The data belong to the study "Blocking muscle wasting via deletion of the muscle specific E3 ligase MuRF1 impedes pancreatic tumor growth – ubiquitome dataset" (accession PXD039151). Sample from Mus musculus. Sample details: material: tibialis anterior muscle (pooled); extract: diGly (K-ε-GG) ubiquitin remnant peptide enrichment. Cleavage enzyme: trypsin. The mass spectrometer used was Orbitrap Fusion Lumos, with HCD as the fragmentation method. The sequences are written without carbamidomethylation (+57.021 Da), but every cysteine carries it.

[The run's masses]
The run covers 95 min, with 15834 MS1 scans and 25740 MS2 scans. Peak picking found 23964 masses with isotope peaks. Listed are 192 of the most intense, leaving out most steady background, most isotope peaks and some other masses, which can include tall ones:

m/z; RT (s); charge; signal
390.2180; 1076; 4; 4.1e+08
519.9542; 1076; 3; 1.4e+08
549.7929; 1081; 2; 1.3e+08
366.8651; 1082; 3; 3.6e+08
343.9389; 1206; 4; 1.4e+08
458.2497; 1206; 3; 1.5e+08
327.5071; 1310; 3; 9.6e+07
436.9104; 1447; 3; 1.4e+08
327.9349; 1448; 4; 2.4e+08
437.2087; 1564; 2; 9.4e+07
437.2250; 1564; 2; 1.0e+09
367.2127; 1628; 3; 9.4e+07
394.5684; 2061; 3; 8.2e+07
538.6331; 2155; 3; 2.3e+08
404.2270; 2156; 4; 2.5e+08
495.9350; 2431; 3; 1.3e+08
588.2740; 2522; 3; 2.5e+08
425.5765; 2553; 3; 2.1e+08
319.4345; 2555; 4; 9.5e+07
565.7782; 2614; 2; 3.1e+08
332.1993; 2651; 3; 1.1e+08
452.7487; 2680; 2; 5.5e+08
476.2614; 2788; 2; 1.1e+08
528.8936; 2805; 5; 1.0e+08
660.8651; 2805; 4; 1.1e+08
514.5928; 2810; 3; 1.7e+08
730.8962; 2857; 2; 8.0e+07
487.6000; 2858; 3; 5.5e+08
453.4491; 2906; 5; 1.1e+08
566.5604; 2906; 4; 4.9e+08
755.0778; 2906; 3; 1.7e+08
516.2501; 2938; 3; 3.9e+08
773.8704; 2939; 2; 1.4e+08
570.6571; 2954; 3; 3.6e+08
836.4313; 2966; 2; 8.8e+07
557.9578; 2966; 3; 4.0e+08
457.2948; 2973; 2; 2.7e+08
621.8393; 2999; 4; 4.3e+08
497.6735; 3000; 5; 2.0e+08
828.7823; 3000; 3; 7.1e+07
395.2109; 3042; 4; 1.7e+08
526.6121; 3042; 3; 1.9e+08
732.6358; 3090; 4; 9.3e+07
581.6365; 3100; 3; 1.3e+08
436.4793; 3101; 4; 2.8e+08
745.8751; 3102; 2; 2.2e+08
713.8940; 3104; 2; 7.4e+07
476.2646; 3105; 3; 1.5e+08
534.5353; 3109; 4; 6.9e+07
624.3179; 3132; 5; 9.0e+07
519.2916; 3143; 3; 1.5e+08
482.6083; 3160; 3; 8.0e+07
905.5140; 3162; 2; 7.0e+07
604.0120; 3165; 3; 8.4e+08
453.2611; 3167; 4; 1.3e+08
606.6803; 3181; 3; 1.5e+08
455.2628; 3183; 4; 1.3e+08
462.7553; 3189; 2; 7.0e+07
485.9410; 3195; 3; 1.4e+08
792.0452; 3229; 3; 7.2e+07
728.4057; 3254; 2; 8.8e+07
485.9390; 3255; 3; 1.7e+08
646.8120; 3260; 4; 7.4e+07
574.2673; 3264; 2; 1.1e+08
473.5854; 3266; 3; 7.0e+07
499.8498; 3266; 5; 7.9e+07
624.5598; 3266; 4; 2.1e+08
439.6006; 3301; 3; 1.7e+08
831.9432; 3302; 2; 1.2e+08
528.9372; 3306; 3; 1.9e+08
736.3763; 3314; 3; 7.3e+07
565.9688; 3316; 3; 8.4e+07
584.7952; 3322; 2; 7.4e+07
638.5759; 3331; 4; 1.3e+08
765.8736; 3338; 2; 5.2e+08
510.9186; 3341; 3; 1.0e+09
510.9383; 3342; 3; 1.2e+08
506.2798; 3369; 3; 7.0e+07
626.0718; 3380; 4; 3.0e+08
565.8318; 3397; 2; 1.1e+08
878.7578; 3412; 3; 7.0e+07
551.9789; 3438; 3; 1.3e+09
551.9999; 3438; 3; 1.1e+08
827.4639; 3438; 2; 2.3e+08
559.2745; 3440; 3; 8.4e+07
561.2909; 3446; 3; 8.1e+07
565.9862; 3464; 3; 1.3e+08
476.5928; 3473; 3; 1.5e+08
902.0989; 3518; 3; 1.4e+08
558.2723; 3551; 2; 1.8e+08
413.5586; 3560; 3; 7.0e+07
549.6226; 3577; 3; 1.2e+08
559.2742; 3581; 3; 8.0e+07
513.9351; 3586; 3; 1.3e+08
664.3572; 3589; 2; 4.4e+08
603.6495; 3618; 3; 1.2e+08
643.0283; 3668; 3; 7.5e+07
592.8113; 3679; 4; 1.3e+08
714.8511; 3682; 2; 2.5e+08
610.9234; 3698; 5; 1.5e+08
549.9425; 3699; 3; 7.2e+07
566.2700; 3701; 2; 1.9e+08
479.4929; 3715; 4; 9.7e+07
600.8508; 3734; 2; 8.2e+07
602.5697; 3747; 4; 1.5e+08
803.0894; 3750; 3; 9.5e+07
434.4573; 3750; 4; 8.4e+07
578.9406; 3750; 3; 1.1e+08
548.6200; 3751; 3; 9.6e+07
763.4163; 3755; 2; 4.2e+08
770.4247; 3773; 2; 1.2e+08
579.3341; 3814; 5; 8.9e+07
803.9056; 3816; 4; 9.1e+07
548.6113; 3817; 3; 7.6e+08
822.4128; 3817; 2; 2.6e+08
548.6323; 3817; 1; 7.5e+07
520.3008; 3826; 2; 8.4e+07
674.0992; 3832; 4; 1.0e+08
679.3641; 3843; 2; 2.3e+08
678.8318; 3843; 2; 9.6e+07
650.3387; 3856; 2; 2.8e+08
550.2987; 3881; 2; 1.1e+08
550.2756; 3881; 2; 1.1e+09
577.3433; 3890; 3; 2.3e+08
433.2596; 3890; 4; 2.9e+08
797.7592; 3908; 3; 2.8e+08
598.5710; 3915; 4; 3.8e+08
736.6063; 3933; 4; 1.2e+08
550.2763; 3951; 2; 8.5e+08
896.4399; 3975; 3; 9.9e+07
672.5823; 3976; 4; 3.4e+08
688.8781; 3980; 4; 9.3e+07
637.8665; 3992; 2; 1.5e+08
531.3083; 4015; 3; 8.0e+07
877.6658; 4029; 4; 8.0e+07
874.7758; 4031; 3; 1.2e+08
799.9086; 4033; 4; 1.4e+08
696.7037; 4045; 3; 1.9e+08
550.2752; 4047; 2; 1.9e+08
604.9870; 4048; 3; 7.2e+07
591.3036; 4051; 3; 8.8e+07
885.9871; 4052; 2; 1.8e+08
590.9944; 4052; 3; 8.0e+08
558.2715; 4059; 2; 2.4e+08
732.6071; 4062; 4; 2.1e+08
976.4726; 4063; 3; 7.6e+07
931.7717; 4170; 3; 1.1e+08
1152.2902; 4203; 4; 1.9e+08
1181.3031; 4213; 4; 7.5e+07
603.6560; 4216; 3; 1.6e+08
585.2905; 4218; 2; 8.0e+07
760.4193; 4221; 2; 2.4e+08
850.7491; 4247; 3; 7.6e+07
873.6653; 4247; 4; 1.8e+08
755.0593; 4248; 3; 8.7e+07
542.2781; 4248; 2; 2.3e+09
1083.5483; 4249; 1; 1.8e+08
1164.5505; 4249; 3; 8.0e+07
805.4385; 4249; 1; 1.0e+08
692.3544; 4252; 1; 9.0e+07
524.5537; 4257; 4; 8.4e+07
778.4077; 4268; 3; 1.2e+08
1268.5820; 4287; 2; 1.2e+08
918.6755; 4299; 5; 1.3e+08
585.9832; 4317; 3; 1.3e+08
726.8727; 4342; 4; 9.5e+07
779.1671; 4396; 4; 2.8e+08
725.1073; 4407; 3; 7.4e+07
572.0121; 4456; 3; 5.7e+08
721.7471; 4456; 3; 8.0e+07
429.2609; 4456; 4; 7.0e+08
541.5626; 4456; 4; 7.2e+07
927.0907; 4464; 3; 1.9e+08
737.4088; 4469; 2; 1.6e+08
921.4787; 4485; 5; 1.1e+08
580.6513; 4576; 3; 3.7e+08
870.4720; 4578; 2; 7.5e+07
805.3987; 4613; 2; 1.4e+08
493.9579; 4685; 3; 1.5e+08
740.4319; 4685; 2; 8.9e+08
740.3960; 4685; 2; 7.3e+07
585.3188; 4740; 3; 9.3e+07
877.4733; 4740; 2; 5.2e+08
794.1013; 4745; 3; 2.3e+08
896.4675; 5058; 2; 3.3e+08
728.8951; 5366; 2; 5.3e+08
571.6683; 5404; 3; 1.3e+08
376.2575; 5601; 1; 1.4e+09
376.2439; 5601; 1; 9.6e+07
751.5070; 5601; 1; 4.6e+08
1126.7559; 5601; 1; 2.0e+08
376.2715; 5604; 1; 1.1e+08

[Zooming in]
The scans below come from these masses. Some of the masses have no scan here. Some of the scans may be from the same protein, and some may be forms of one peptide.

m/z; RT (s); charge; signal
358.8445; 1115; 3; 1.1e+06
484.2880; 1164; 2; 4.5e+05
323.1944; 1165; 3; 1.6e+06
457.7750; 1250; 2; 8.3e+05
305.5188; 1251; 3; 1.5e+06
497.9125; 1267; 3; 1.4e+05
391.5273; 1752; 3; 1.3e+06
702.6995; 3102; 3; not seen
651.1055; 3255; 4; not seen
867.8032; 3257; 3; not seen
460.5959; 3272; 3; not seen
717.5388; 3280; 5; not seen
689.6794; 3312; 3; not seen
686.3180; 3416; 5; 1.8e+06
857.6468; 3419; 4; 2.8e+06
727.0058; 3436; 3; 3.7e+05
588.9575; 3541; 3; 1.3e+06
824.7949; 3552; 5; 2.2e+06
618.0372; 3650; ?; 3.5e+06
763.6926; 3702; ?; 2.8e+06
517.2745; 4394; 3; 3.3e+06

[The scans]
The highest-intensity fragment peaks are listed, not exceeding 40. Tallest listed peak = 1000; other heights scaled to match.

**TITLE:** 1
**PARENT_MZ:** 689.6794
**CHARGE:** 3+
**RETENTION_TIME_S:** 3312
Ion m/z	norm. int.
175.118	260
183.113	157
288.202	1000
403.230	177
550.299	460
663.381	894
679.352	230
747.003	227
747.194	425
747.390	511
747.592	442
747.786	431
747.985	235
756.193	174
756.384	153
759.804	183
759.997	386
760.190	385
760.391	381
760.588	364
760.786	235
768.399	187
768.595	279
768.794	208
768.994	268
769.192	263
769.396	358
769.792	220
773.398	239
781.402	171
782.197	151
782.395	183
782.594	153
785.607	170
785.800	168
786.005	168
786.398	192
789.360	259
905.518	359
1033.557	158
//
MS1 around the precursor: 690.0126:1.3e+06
Proposed peptide: SSKELEDMNQK[+114.0429]LFDLR
Confidence: fairly confident
Protein: Troponin I, fast skeletal muscle (Tnni2, P13412)
Labelled peaks:
288.202: y2
663.381: y5
550.299: y4
905.518: y6
175.118: y1
789.360: b7
403.230: y3

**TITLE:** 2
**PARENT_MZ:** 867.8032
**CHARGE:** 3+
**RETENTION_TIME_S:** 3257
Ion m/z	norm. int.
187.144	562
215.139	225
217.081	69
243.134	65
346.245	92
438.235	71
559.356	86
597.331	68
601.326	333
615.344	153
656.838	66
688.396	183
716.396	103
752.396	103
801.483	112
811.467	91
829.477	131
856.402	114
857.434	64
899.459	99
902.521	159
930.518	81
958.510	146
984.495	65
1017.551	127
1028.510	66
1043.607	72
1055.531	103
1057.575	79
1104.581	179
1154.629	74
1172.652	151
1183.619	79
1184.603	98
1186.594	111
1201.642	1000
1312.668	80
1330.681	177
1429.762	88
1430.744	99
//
Proposed peptide: TLTGK[+114.0429]TITLEVEPSDTIENVKAK
Confidence: confident
Protein: Ubiquitin-ribosomal protein eS31 fusion protein (Rps27a, P62983) (or a close relative)
Labelled peaks:
1201.642: y11
187.144: a2
601.326: y11^2
215.139: b2
688.396: y6
1104.581: y10
1330.681: y12
902.521: y8
615.344: b5
1172.652: b10
829.477: b7
1017.551: y9
801.483: y7
716.396: b6
1184.603: y11-NH3
346.245: y3
811.467: b7-H2O
1429.762: y13
559.356: y5
930.518: b8
1312.668: y12-H2O
1183.619: y11-H2O
1154.629: b10-H2O
1043.607: b9
217.081: internal-DT
597.331: b5-H2O
656.838: y12-H2O^2
243.134: internal-LE

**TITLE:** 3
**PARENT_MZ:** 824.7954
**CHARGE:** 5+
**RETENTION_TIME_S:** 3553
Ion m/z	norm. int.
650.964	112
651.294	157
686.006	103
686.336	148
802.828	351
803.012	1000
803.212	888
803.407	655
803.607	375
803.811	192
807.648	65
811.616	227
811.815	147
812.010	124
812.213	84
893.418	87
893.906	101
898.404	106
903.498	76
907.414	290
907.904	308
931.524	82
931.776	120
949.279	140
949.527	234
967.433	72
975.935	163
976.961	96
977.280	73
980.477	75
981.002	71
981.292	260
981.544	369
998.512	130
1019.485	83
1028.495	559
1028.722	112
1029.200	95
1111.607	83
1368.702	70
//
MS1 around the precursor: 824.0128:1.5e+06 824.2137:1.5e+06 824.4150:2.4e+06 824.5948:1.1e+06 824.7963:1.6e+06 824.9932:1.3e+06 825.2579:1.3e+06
Proposed peptide: ESEKENYLSEHCPPLHIPGSMSEVQELCK[+114.0429]QLHAK via the M+1 peak
Confidence: tentative
Protein: Troponin I, fast skeletal muscle (Tnni2, P13412), if the peptide is right
Labelled peaks:
1028.495: y17^2
907.414: b15^2
975.935: b16^2
651.294: b16^3 isotope
686.336: y17^3 isotope
998.512: y7
650.964: b16^3
898.404: b15-H2O^2
686.006: y17^3
1111.607: y8
1019.485: y17-H2O^2
967.433: b16-NH3^2
1368.702: y10

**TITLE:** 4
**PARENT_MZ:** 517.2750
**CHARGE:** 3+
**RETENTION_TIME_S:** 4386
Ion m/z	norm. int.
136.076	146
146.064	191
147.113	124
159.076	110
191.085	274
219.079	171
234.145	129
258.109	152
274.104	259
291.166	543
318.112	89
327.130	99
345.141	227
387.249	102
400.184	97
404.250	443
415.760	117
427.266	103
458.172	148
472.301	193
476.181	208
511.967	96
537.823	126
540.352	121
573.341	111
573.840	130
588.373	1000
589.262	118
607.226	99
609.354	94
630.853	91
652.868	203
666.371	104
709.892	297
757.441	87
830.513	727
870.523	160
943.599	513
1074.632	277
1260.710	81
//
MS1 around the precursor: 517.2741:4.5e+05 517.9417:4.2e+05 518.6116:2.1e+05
Proposed peptide: MSADAMLK[+114.0429]ALLGSK
Confidence: confident
Protein: Troponin I, fast skeletal muscle (Tnni2, P13412)
Labelled peaks:
588.373: y6
830.513: y7
291.166: y3
943.599: y8
404.250: y4
709.892: y13^2
1074.632: y9
191.085: a2
274.104: internal-SAD
345.141: internal-SADA
476.181: b5
472.301: y8^2
219.079: b2
258.109: internal-ADA
458.172: b5-H2O
573.840: y10^2 isotope
234.145: y2
537.823: y9^2
147.113: y1
540.352: internal-LK[+114.0429]AL
415.760: y7^2
573.341: y10^2
159.076: internal-SA
666.371: y12^2
427.266: internal-LK[+114.0429]A
607.226: b6
630.853: y11^2
318.112: internal-DAM
1260.710: y11

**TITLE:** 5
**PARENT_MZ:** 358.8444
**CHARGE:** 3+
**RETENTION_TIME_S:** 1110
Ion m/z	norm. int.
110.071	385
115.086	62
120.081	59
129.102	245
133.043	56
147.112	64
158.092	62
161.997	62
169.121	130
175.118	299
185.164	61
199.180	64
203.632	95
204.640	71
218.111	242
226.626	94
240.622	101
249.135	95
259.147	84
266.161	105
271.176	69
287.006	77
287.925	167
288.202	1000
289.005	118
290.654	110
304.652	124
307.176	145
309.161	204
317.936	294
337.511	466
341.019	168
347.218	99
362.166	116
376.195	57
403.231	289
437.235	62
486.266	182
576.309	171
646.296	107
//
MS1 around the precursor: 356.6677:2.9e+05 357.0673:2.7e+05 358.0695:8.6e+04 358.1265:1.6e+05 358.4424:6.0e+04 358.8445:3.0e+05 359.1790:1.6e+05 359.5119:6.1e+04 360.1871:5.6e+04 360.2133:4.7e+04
Proposed peptide: HKVCM[+15.9949]DLR
Confidence: confident
Protein: Troponin I, fast skeletal muscle (Tnni2, P13412)
Labelled peaks:
288.202: y2
337.511: parent-CH4SO^3
110.071: immonium H
175.118: y1
403.231: y3
486.266: y4-CH4SO
646.296: y5-CH4SO
266.161: b2
347.218: b3-H2O
249.135: b2-NH3
271.176: y2-NH3
158.092: y1-NH3
133.043: immonium C(cam)

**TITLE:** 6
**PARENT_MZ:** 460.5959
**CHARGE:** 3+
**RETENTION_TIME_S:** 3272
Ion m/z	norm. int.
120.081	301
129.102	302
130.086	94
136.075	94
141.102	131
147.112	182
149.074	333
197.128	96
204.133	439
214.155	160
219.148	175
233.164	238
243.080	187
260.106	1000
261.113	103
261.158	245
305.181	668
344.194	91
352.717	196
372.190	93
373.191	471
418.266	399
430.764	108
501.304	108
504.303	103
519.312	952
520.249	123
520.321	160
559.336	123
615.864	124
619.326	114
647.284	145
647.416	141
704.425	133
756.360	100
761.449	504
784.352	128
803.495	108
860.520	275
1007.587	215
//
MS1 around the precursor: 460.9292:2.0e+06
Proposed peptide: MQIFVK[+114.0429]TLTGK
Confidence: confident
Protein: Ubiquitin-ribosomal protein eS31 fusion protein (Rps27a, P62983) (or a close relative)
Labelled peaks:
260.106: b2
519.312: y5
305.181: y3
761.449: y6
373.191: b3
204.133: y2
418.266: y4
129.102: y1-H2O
120.081: immonium F
860.520: y7
261.158: internal-IF
233.164: internal-IF-CO
1007.587: y8
243.080: b2-NH3
147.112: y1
615.864: y10-H2O^2
619.326: b5
501.304: y5-H2O
430.764: y7^2
504.303: y8^2
130.086: y1-NH3
344.194: internal-K[+114.0429]T

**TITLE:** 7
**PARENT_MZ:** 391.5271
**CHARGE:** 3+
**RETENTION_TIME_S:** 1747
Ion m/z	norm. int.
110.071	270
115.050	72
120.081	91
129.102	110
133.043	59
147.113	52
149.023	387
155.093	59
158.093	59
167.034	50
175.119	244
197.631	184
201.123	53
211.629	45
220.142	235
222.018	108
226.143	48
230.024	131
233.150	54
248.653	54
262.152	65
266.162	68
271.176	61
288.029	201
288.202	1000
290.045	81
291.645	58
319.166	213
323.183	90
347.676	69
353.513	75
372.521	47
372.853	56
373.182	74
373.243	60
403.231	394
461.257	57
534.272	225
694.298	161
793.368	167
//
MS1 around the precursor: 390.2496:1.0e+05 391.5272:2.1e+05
Compared with scan 5, the neutral mass is about 98.05 Da heavier. Recurring here: scan 5's y1, y2 and y3.
Proposed peptide: HK[+114.0429]VCMDLR
Confidence: confident
Protein: Troponin I, fast skeletal muscle (Tnni2, P13412)
Labelled peaks:
288.202: y2
403.231: y3
110.071: immonium H
175.119: y1
534.272: y4
793.368: y6
694.298: y5
271.176: y2-NH3
133.043: immonium C(cam)
158.093: y1-NH3
461.257: b3-H2O

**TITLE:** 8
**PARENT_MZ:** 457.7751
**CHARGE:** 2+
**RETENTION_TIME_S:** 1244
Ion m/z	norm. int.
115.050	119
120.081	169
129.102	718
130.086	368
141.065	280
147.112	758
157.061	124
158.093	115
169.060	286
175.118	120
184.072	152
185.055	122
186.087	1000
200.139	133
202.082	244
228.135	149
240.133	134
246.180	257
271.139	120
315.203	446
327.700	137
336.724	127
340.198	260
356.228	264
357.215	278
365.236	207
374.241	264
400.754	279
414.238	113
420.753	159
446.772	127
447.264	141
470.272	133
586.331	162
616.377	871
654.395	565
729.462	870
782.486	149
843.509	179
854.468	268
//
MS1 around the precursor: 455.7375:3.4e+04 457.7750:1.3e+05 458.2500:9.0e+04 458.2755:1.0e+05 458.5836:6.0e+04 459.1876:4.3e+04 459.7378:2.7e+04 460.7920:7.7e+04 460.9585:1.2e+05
Proposed peptide: ANLK[+114.0429]QVK
Confidence: confident
Protein: Troponin I, fast skeletal muscle (Tnni2, P13412)
Labelled peaks:
186.087: b2
616.377: y4
729.462: y5
147.112: y1
129.102: y1-H2O
130.086: y1-NH3
169.060: b2-NH3
357.215: y3-NH3
356.228: y3-H2O
374.241: y3
246.180: y2
365.236: y5^2
843.509: y6
228.135: internal-NL
200.139: internal-NL-CO
470.272: internal-NLK[+114.0429]
158.093: a2

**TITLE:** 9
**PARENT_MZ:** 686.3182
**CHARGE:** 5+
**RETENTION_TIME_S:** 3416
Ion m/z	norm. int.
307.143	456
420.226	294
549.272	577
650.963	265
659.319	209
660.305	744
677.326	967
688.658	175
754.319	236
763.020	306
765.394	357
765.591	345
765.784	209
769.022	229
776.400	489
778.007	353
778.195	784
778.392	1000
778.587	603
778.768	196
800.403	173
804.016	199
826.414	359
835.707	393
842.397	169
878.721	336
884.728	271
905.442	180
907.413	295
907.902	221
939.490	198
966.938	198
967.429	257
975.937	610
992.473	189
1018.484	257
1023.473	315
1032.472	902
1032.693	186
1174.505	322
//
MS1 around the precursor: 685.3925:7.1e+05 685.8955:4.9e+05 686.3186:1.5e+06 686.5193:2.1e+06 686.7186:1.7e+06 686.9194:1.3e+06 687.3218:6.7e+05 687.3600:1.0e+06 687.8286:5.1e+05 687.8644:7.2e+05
Proposed peptide: ESEKENYLSEHCPPLHIPGSMSEVQELCK
Confidence: fairly confident
Protein: Troponin I, fast skeletal muscle (Tnni2, P13412)
Labelled peaks:
677.326: y5
1032.472: b17^2
660.305: y5-NH3
975.937: b16^2
549.272: y4
776.400: y6
307.143: y2
1023.473: b17-H2O^2
907.413: b15^2
420.226: y3
884.728: b23^3
650.963: b16^3
967.429: b16-NH3^2
769.022: b20^3
659.319: y5-H2O
966.938: b16-H2O^2
992.473: y8
905.442: y7
688.658: b17^3

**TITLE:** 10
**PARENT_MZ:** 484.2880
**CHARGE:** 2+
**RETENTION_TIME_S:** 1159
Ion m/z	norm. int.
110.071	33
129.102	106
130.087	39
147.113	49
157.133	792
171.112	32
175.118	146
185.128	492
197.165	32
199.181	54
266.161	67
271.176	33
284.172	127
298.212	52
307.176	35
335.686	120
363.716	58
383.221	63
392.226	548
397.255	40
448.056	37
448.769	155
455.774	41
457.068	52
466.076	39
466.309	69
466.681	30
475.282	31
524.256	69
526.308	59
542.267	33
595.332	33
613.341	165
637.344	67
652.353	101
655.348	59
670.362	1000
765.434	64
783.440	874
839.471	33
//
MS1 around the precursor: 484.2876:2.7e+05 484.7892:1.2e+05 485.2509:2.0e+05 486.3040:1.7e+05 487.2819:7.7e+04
Proposed peptide: ALLGSK[+114.0429]HK
Confidence: confident
Protein: Troponin I, fast skeletal muscle (Tnni2, P13412) (or a close relative)
Labelled peaks:
670.362: y5
783.440: y6
157.133: a2
392.226: y6^2
185.128: b2
613.341: y4
448.769: y7^2
284.172: y2
335.686: y5^2
129.102: y1-H2O
652.353: y5-H2O
524.256: internal-GSK[+114.0429]H
266.161: y2-H2O
765.434: y6-H2O
383.221: y6-H2O^2
526.308: y3
298.212: b3
147.113: y1
130.087: y1-NH3
307.176: y4^2
595.332: y4-H2O
110.071: immonium H
171.112: internal-LG
475.282: parent-H2O^2

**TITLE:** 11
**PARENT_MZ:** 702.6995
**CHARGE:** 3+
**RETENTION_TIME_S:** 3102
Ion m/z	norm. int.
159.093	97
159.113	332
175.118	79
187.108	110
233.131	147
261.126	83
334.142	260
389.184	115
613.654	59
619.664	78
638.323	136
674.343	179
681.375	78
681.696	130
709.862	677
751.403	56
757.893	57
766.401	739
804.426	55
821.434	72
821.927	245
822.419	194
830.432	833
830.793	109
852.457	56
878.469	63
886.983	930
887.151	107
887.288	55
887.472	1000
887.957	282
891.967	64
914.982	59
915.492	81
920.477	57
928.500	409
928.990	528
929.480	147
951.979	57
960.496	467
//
Proposed peptide: SVM[+15.9949]LQIAATELEKEESRR
Confidence: fairly confident
Protein: Troponin I, fast skeletal muscle (Tnni2, P13412)
Labelled peaks:
886.983: y15^2
830.432: b8
766.401: y13^2
709.862: y12^2
960.496: y16^2
928.500: y16-CH4SO^2
159.113: a2
334.142: b3
821.927: y14-NH3^2
674.343: y11^2
233.131: internal-M[+15.9949]L-CO
389.184: internal-M[+15.9949]LQ
187.108: b2
261.126: internal-M[+15.9949]L
175.118: y1
821.434: y14-H2O^2
878.469: y15-NH3^2
951.979: y16-NH3^2
757.893: y13-NH3^2
804.426: y6

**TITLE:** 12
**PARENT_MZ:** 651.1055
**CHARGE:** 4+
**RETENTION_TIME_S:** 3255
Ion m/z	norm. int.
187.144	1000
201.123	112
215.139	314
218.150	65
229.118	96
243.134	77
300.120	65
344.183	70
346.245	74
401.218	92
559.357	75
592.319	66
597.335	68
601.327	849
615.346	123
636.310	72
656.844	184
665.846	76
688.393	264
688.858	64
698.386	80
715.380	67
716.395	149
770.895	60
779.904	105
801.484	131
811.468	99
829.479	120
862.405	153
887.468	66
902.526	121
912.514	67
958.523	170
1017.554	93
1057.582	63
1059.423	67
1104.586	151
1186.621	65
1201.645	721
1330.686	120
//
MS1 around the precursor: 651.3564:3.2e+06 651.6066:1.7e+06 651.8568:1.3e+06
Same neutral mass as scan 2, at another charge and at about the same time. Recurring here: scan 2's y6, y7, y8, y9, y10, y11, y11^2 and y12.
Proposed peptide: TLTGK[+114.0429]TITLEVEPSDTIENVKAK
Confidence: confident
Protein: Ubiquitin-ribosomal protein eS31 fusion protein (Rps27a, P62983) (or a close relative)
Labelled peaks:
187.144: a2
601.327: y11^2
1201.645: y11
215.139: b2
688.393: y6
656.844: y12-H2O^2
1104.586: y10
716.395: b6
801.484: y7
615.346: b5
902.526: y8
829.479: b7
1330.686: y12
201.123: y2-NH3
779.904: y14^2
811.468: b7-H2O
229.118: internal-EV
1017.554: y9
401.218: y11^3
698.386: b6-H2O
243.134: internal-LE
665.846: y12^2
559.357: y5
346.245: y3
344.183: internal-TLE
597.335: b5-H2O
912.514: b8-H2O
715.380: y13^2
592.319: y11-H2O^2
218.150: y2
300.120: internal-PSD
770.895: y14-H2O^2

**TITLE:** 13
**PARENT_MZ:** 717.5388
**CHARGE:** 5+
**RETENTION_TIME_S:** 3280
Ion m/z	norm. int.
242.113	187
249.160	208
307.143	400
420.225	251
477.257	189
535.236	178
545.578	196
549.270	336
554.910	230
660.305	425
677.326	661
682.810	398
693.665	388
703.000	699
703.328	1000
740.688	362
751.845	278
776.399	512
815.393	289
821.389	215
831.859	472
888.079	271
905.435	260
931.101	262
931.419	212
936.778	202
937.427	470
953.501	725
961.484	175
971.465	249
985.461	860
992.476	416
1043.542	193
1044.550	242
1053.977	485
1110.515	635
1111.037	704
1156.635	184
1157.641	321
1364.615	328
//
Relative to scan 9, the neutral mass is about 156.10 Da heavier. Shared peaks include that scan's y2, y3, y4, y5, y6, y7 and y8. Moved by the same mass, divided by the ion's charge: that scan's b15^2 to 985.461 (b16^2 here), b16^2 to 1053.977 (b17^2 here), b16^3 to 703.000 (b17^3 here), b17^2 to 1110.515 (b18^2 here), b17^3 to 740.688 (b18^3 here).
Proposed peptide: RESEKENYLSEHCPPLHIPGSMSEVQELCK
Confidence: fairly confident
Protein: Troponin I, fast skeletal muscle (Tnni2, P13412)
Labelled peaks:
703.328: b17^3 isotope
985.461: b16^2
703.000: b17^3
677.326: y5
1110.515: b18^2
776.399: y6
1053.977: b17^2
831.859: b13^2
660.305: y5-NH3
992.476: y8
307.143: y2
682.810: y12^2
740.688: b18^3
549.270: y4
1364.615: y12
751.845: b12^2
905.435: y7
420.225: y3
554.910: b13^3
936.778: b24^3
242.113: internal-PGS
961.484: y17^2

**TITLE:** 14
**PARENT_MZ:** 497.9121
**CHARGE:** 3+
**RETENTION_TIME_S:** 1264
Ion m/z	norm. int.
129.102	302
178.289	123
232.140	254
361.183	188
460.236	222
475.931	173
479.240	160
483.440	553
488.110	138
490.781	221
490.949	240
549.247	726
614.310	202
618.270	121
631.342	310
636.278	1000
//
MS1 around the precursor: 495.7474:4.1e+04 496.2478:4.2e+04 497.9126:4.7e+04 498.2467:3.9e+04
Proposed peptide: KNIEEK[+114.0429]SGMEGR
Confidence: fairly confident
Protein: Troponin I, fast skeletal muscle (Tnni2, P13412)
Labelled peaks:
636.278: y6
549.247: y5
232.140: y2
614.310: b5
361.183: y3
618.270: y6-H2O

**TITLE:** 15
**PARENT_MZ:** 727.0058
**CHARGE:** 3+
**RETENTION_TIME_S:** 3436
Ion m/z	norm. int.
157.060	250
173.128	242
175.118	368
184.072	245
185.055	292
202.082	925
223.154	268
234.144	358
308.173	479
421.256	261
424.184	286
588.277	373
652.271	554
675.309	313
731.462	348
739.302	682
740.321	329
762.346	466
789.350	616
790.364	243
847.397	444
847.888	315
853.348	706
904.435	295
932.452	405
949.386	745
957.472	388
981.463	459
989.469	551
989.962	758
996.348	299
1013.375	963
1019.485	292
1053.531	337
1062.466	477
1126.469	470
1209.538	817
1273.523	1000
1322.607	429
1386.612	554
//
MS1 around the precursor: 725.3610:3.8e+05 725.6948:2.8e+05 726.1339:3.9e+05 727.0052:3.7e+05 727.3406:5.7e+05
Proposed peptide: SNNGLAVHIFLCNSSM[+15.9949]ENR
Confidence: confident
Protein: Homogentisate 1,2-dioxygenase (Hgd, O09173)
Labelled peaks:
1273.523: y10
1013.375: y8
202.082: b2
989.962: y17^2 isotope
853.348: y7
739.302: y6
789.350: y7-CH4SO
652.271: y5
1386.612: y11
989.469: y17^2
308.173: internal-AVH
1062.466: y9-CH4SO
1126.469: y9
762.346: y12^2
847.397: y14^2
1322.607: y11-CH4SO
932.452: y16^2
957.472: y17-CH4SO^2
175.118: y1
1053.531: b10
675.309: y6-CH4SO
996.348: y8-NH3
185.055: b2-NH3
421.256: internal-LAVH
184.072: b2-H2O

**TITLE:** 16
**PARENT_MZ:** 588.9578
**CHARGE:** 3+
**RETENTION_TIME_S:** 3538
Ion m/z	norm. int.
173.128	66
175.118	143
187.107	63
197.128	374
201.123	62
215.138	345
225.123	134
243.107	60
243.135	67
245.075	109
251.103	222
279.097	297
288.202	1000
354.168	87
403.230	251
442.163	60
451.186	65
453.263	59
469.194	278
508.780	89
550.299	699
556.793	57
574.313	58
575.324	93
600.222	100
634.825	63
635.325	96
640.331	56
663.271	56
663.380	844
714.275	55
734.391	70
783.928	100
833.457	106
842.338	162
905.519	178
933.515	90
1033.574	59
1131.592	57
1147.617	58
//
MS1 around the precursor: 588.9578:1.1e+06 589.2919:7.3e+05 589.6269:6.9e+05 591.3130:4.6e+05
Against scan 1, this peptide measures about 302.16 Da lighter. The peaks in common include scan 1's y1, y2, y3, y4, y5 and y6.
Proposed peptide: ELEDMNQK[+114.0429]LFDLR
Confidence: confident
Protein: Troponin I, fast skeletal muscle (Tnni2, P13412)
Labelled peaks:
288.202: y2
663.380: y5
550.299: y4
215.138: a2
469.194: b4-H2O
403.230: y3
905.519: y6
842.338: b7-H2O
175.118: y1
225.123: b2-H2O
245.075: internal-ED
508.780: y7-NH3^2
354.168: b3-H2O
243.135: b2
243.107: internal-NQ
453.263: y6^2
1033.574: y7
574.313: y8^2
1147.617: y8
714.275: b6-H2O

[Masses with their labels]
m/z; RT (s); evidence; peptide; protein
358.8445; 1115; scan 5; HKVCM[+15.9949]DLR; Tnni2
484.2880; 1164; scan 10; ALLGSK[+114.0429]HK; Tnni2 (or a close relative)
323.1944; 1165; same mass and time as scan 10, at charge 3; ALLGSK[+114.0429]HK; Tnni2 (or a close relative)
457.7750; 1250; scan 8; ANLK[+114.0429]QVK; Tnni2
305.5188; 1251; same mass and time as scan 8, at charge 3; ANLK[+114.0429]QVK; Tnni2
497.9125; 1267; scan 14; KNIEEK[+114.0429]SGMEGR; Tnni2
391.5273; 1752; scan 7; HK[+114.0429]VCMDLR; Tnni2
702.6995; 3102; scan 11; SVM[+15.9949]LQIAATELEKEESRR; Tnni2
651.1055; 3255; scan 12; TLTGK[+114.0429]TITLEVEPSDTIENVKAK; Rps27a (or a close relative)
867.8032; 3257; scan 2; TLTGK[+114.0429]TITLEVEPSDTIENVKAK; Rps27a (or a close relative)
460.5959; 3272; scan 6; MQIFVK[+114.0429]TLTGK; Rps27a (or a close relative)
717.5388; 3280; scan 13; RESEKENYLSEHCPPLHIPGSMSEVQELCK; Tnni2
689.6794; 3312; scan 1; SSKELEDMNQK[+114.0429]LFDLR; Tnni2
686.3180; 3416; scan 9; ESEKENYLSEHCPPLHIPGSMSEVQELCK; Tnni2
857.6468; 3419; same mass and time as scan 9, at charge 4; ESEKENYLSEHCPPLHIPGSMSEVQELCK; Tnni2
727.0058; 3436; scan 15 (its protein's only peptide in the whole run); SNNGLAVHIFLCNSSM[+15.9949]ENR; Hgd (rests on one peptide)
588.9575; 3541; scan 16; ELEDMNQK[+114.0429]LFDLR; Tnni2
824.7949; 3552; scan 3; ESEKENYLSEHCPPLHIPGSMSEVQELCK[+114.0429]QLHAK via the M+1 peak (uncertain); Tnni2, if the peptide is right
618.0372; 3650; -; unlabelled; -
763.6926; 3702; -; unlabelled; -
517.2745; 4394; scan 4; MSADAMLK[+114.0429]ALLGSK; Tnni2

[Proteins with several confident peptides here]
- Scans 1, 4, 5, 7, 8, 9, 10, 11, 13, 14 and 16: 10 peptides of Troponin I, fast skeletal muscle (Tnni2, P13412). These scans cover residues 20-66, 89-104, 117-145 and 163-174 of its 182 residues. 1 of the peptides could also come from a close relative. Scan 3 may belong here too.
- Scans 2, 6 and 12: 2 peptides of Ubiquitin-ribosomal protein eS31 fusion protein (Rps27a, P62983). These scans cover residues 1-29 of its 156 residues. Each could also come from a close relative.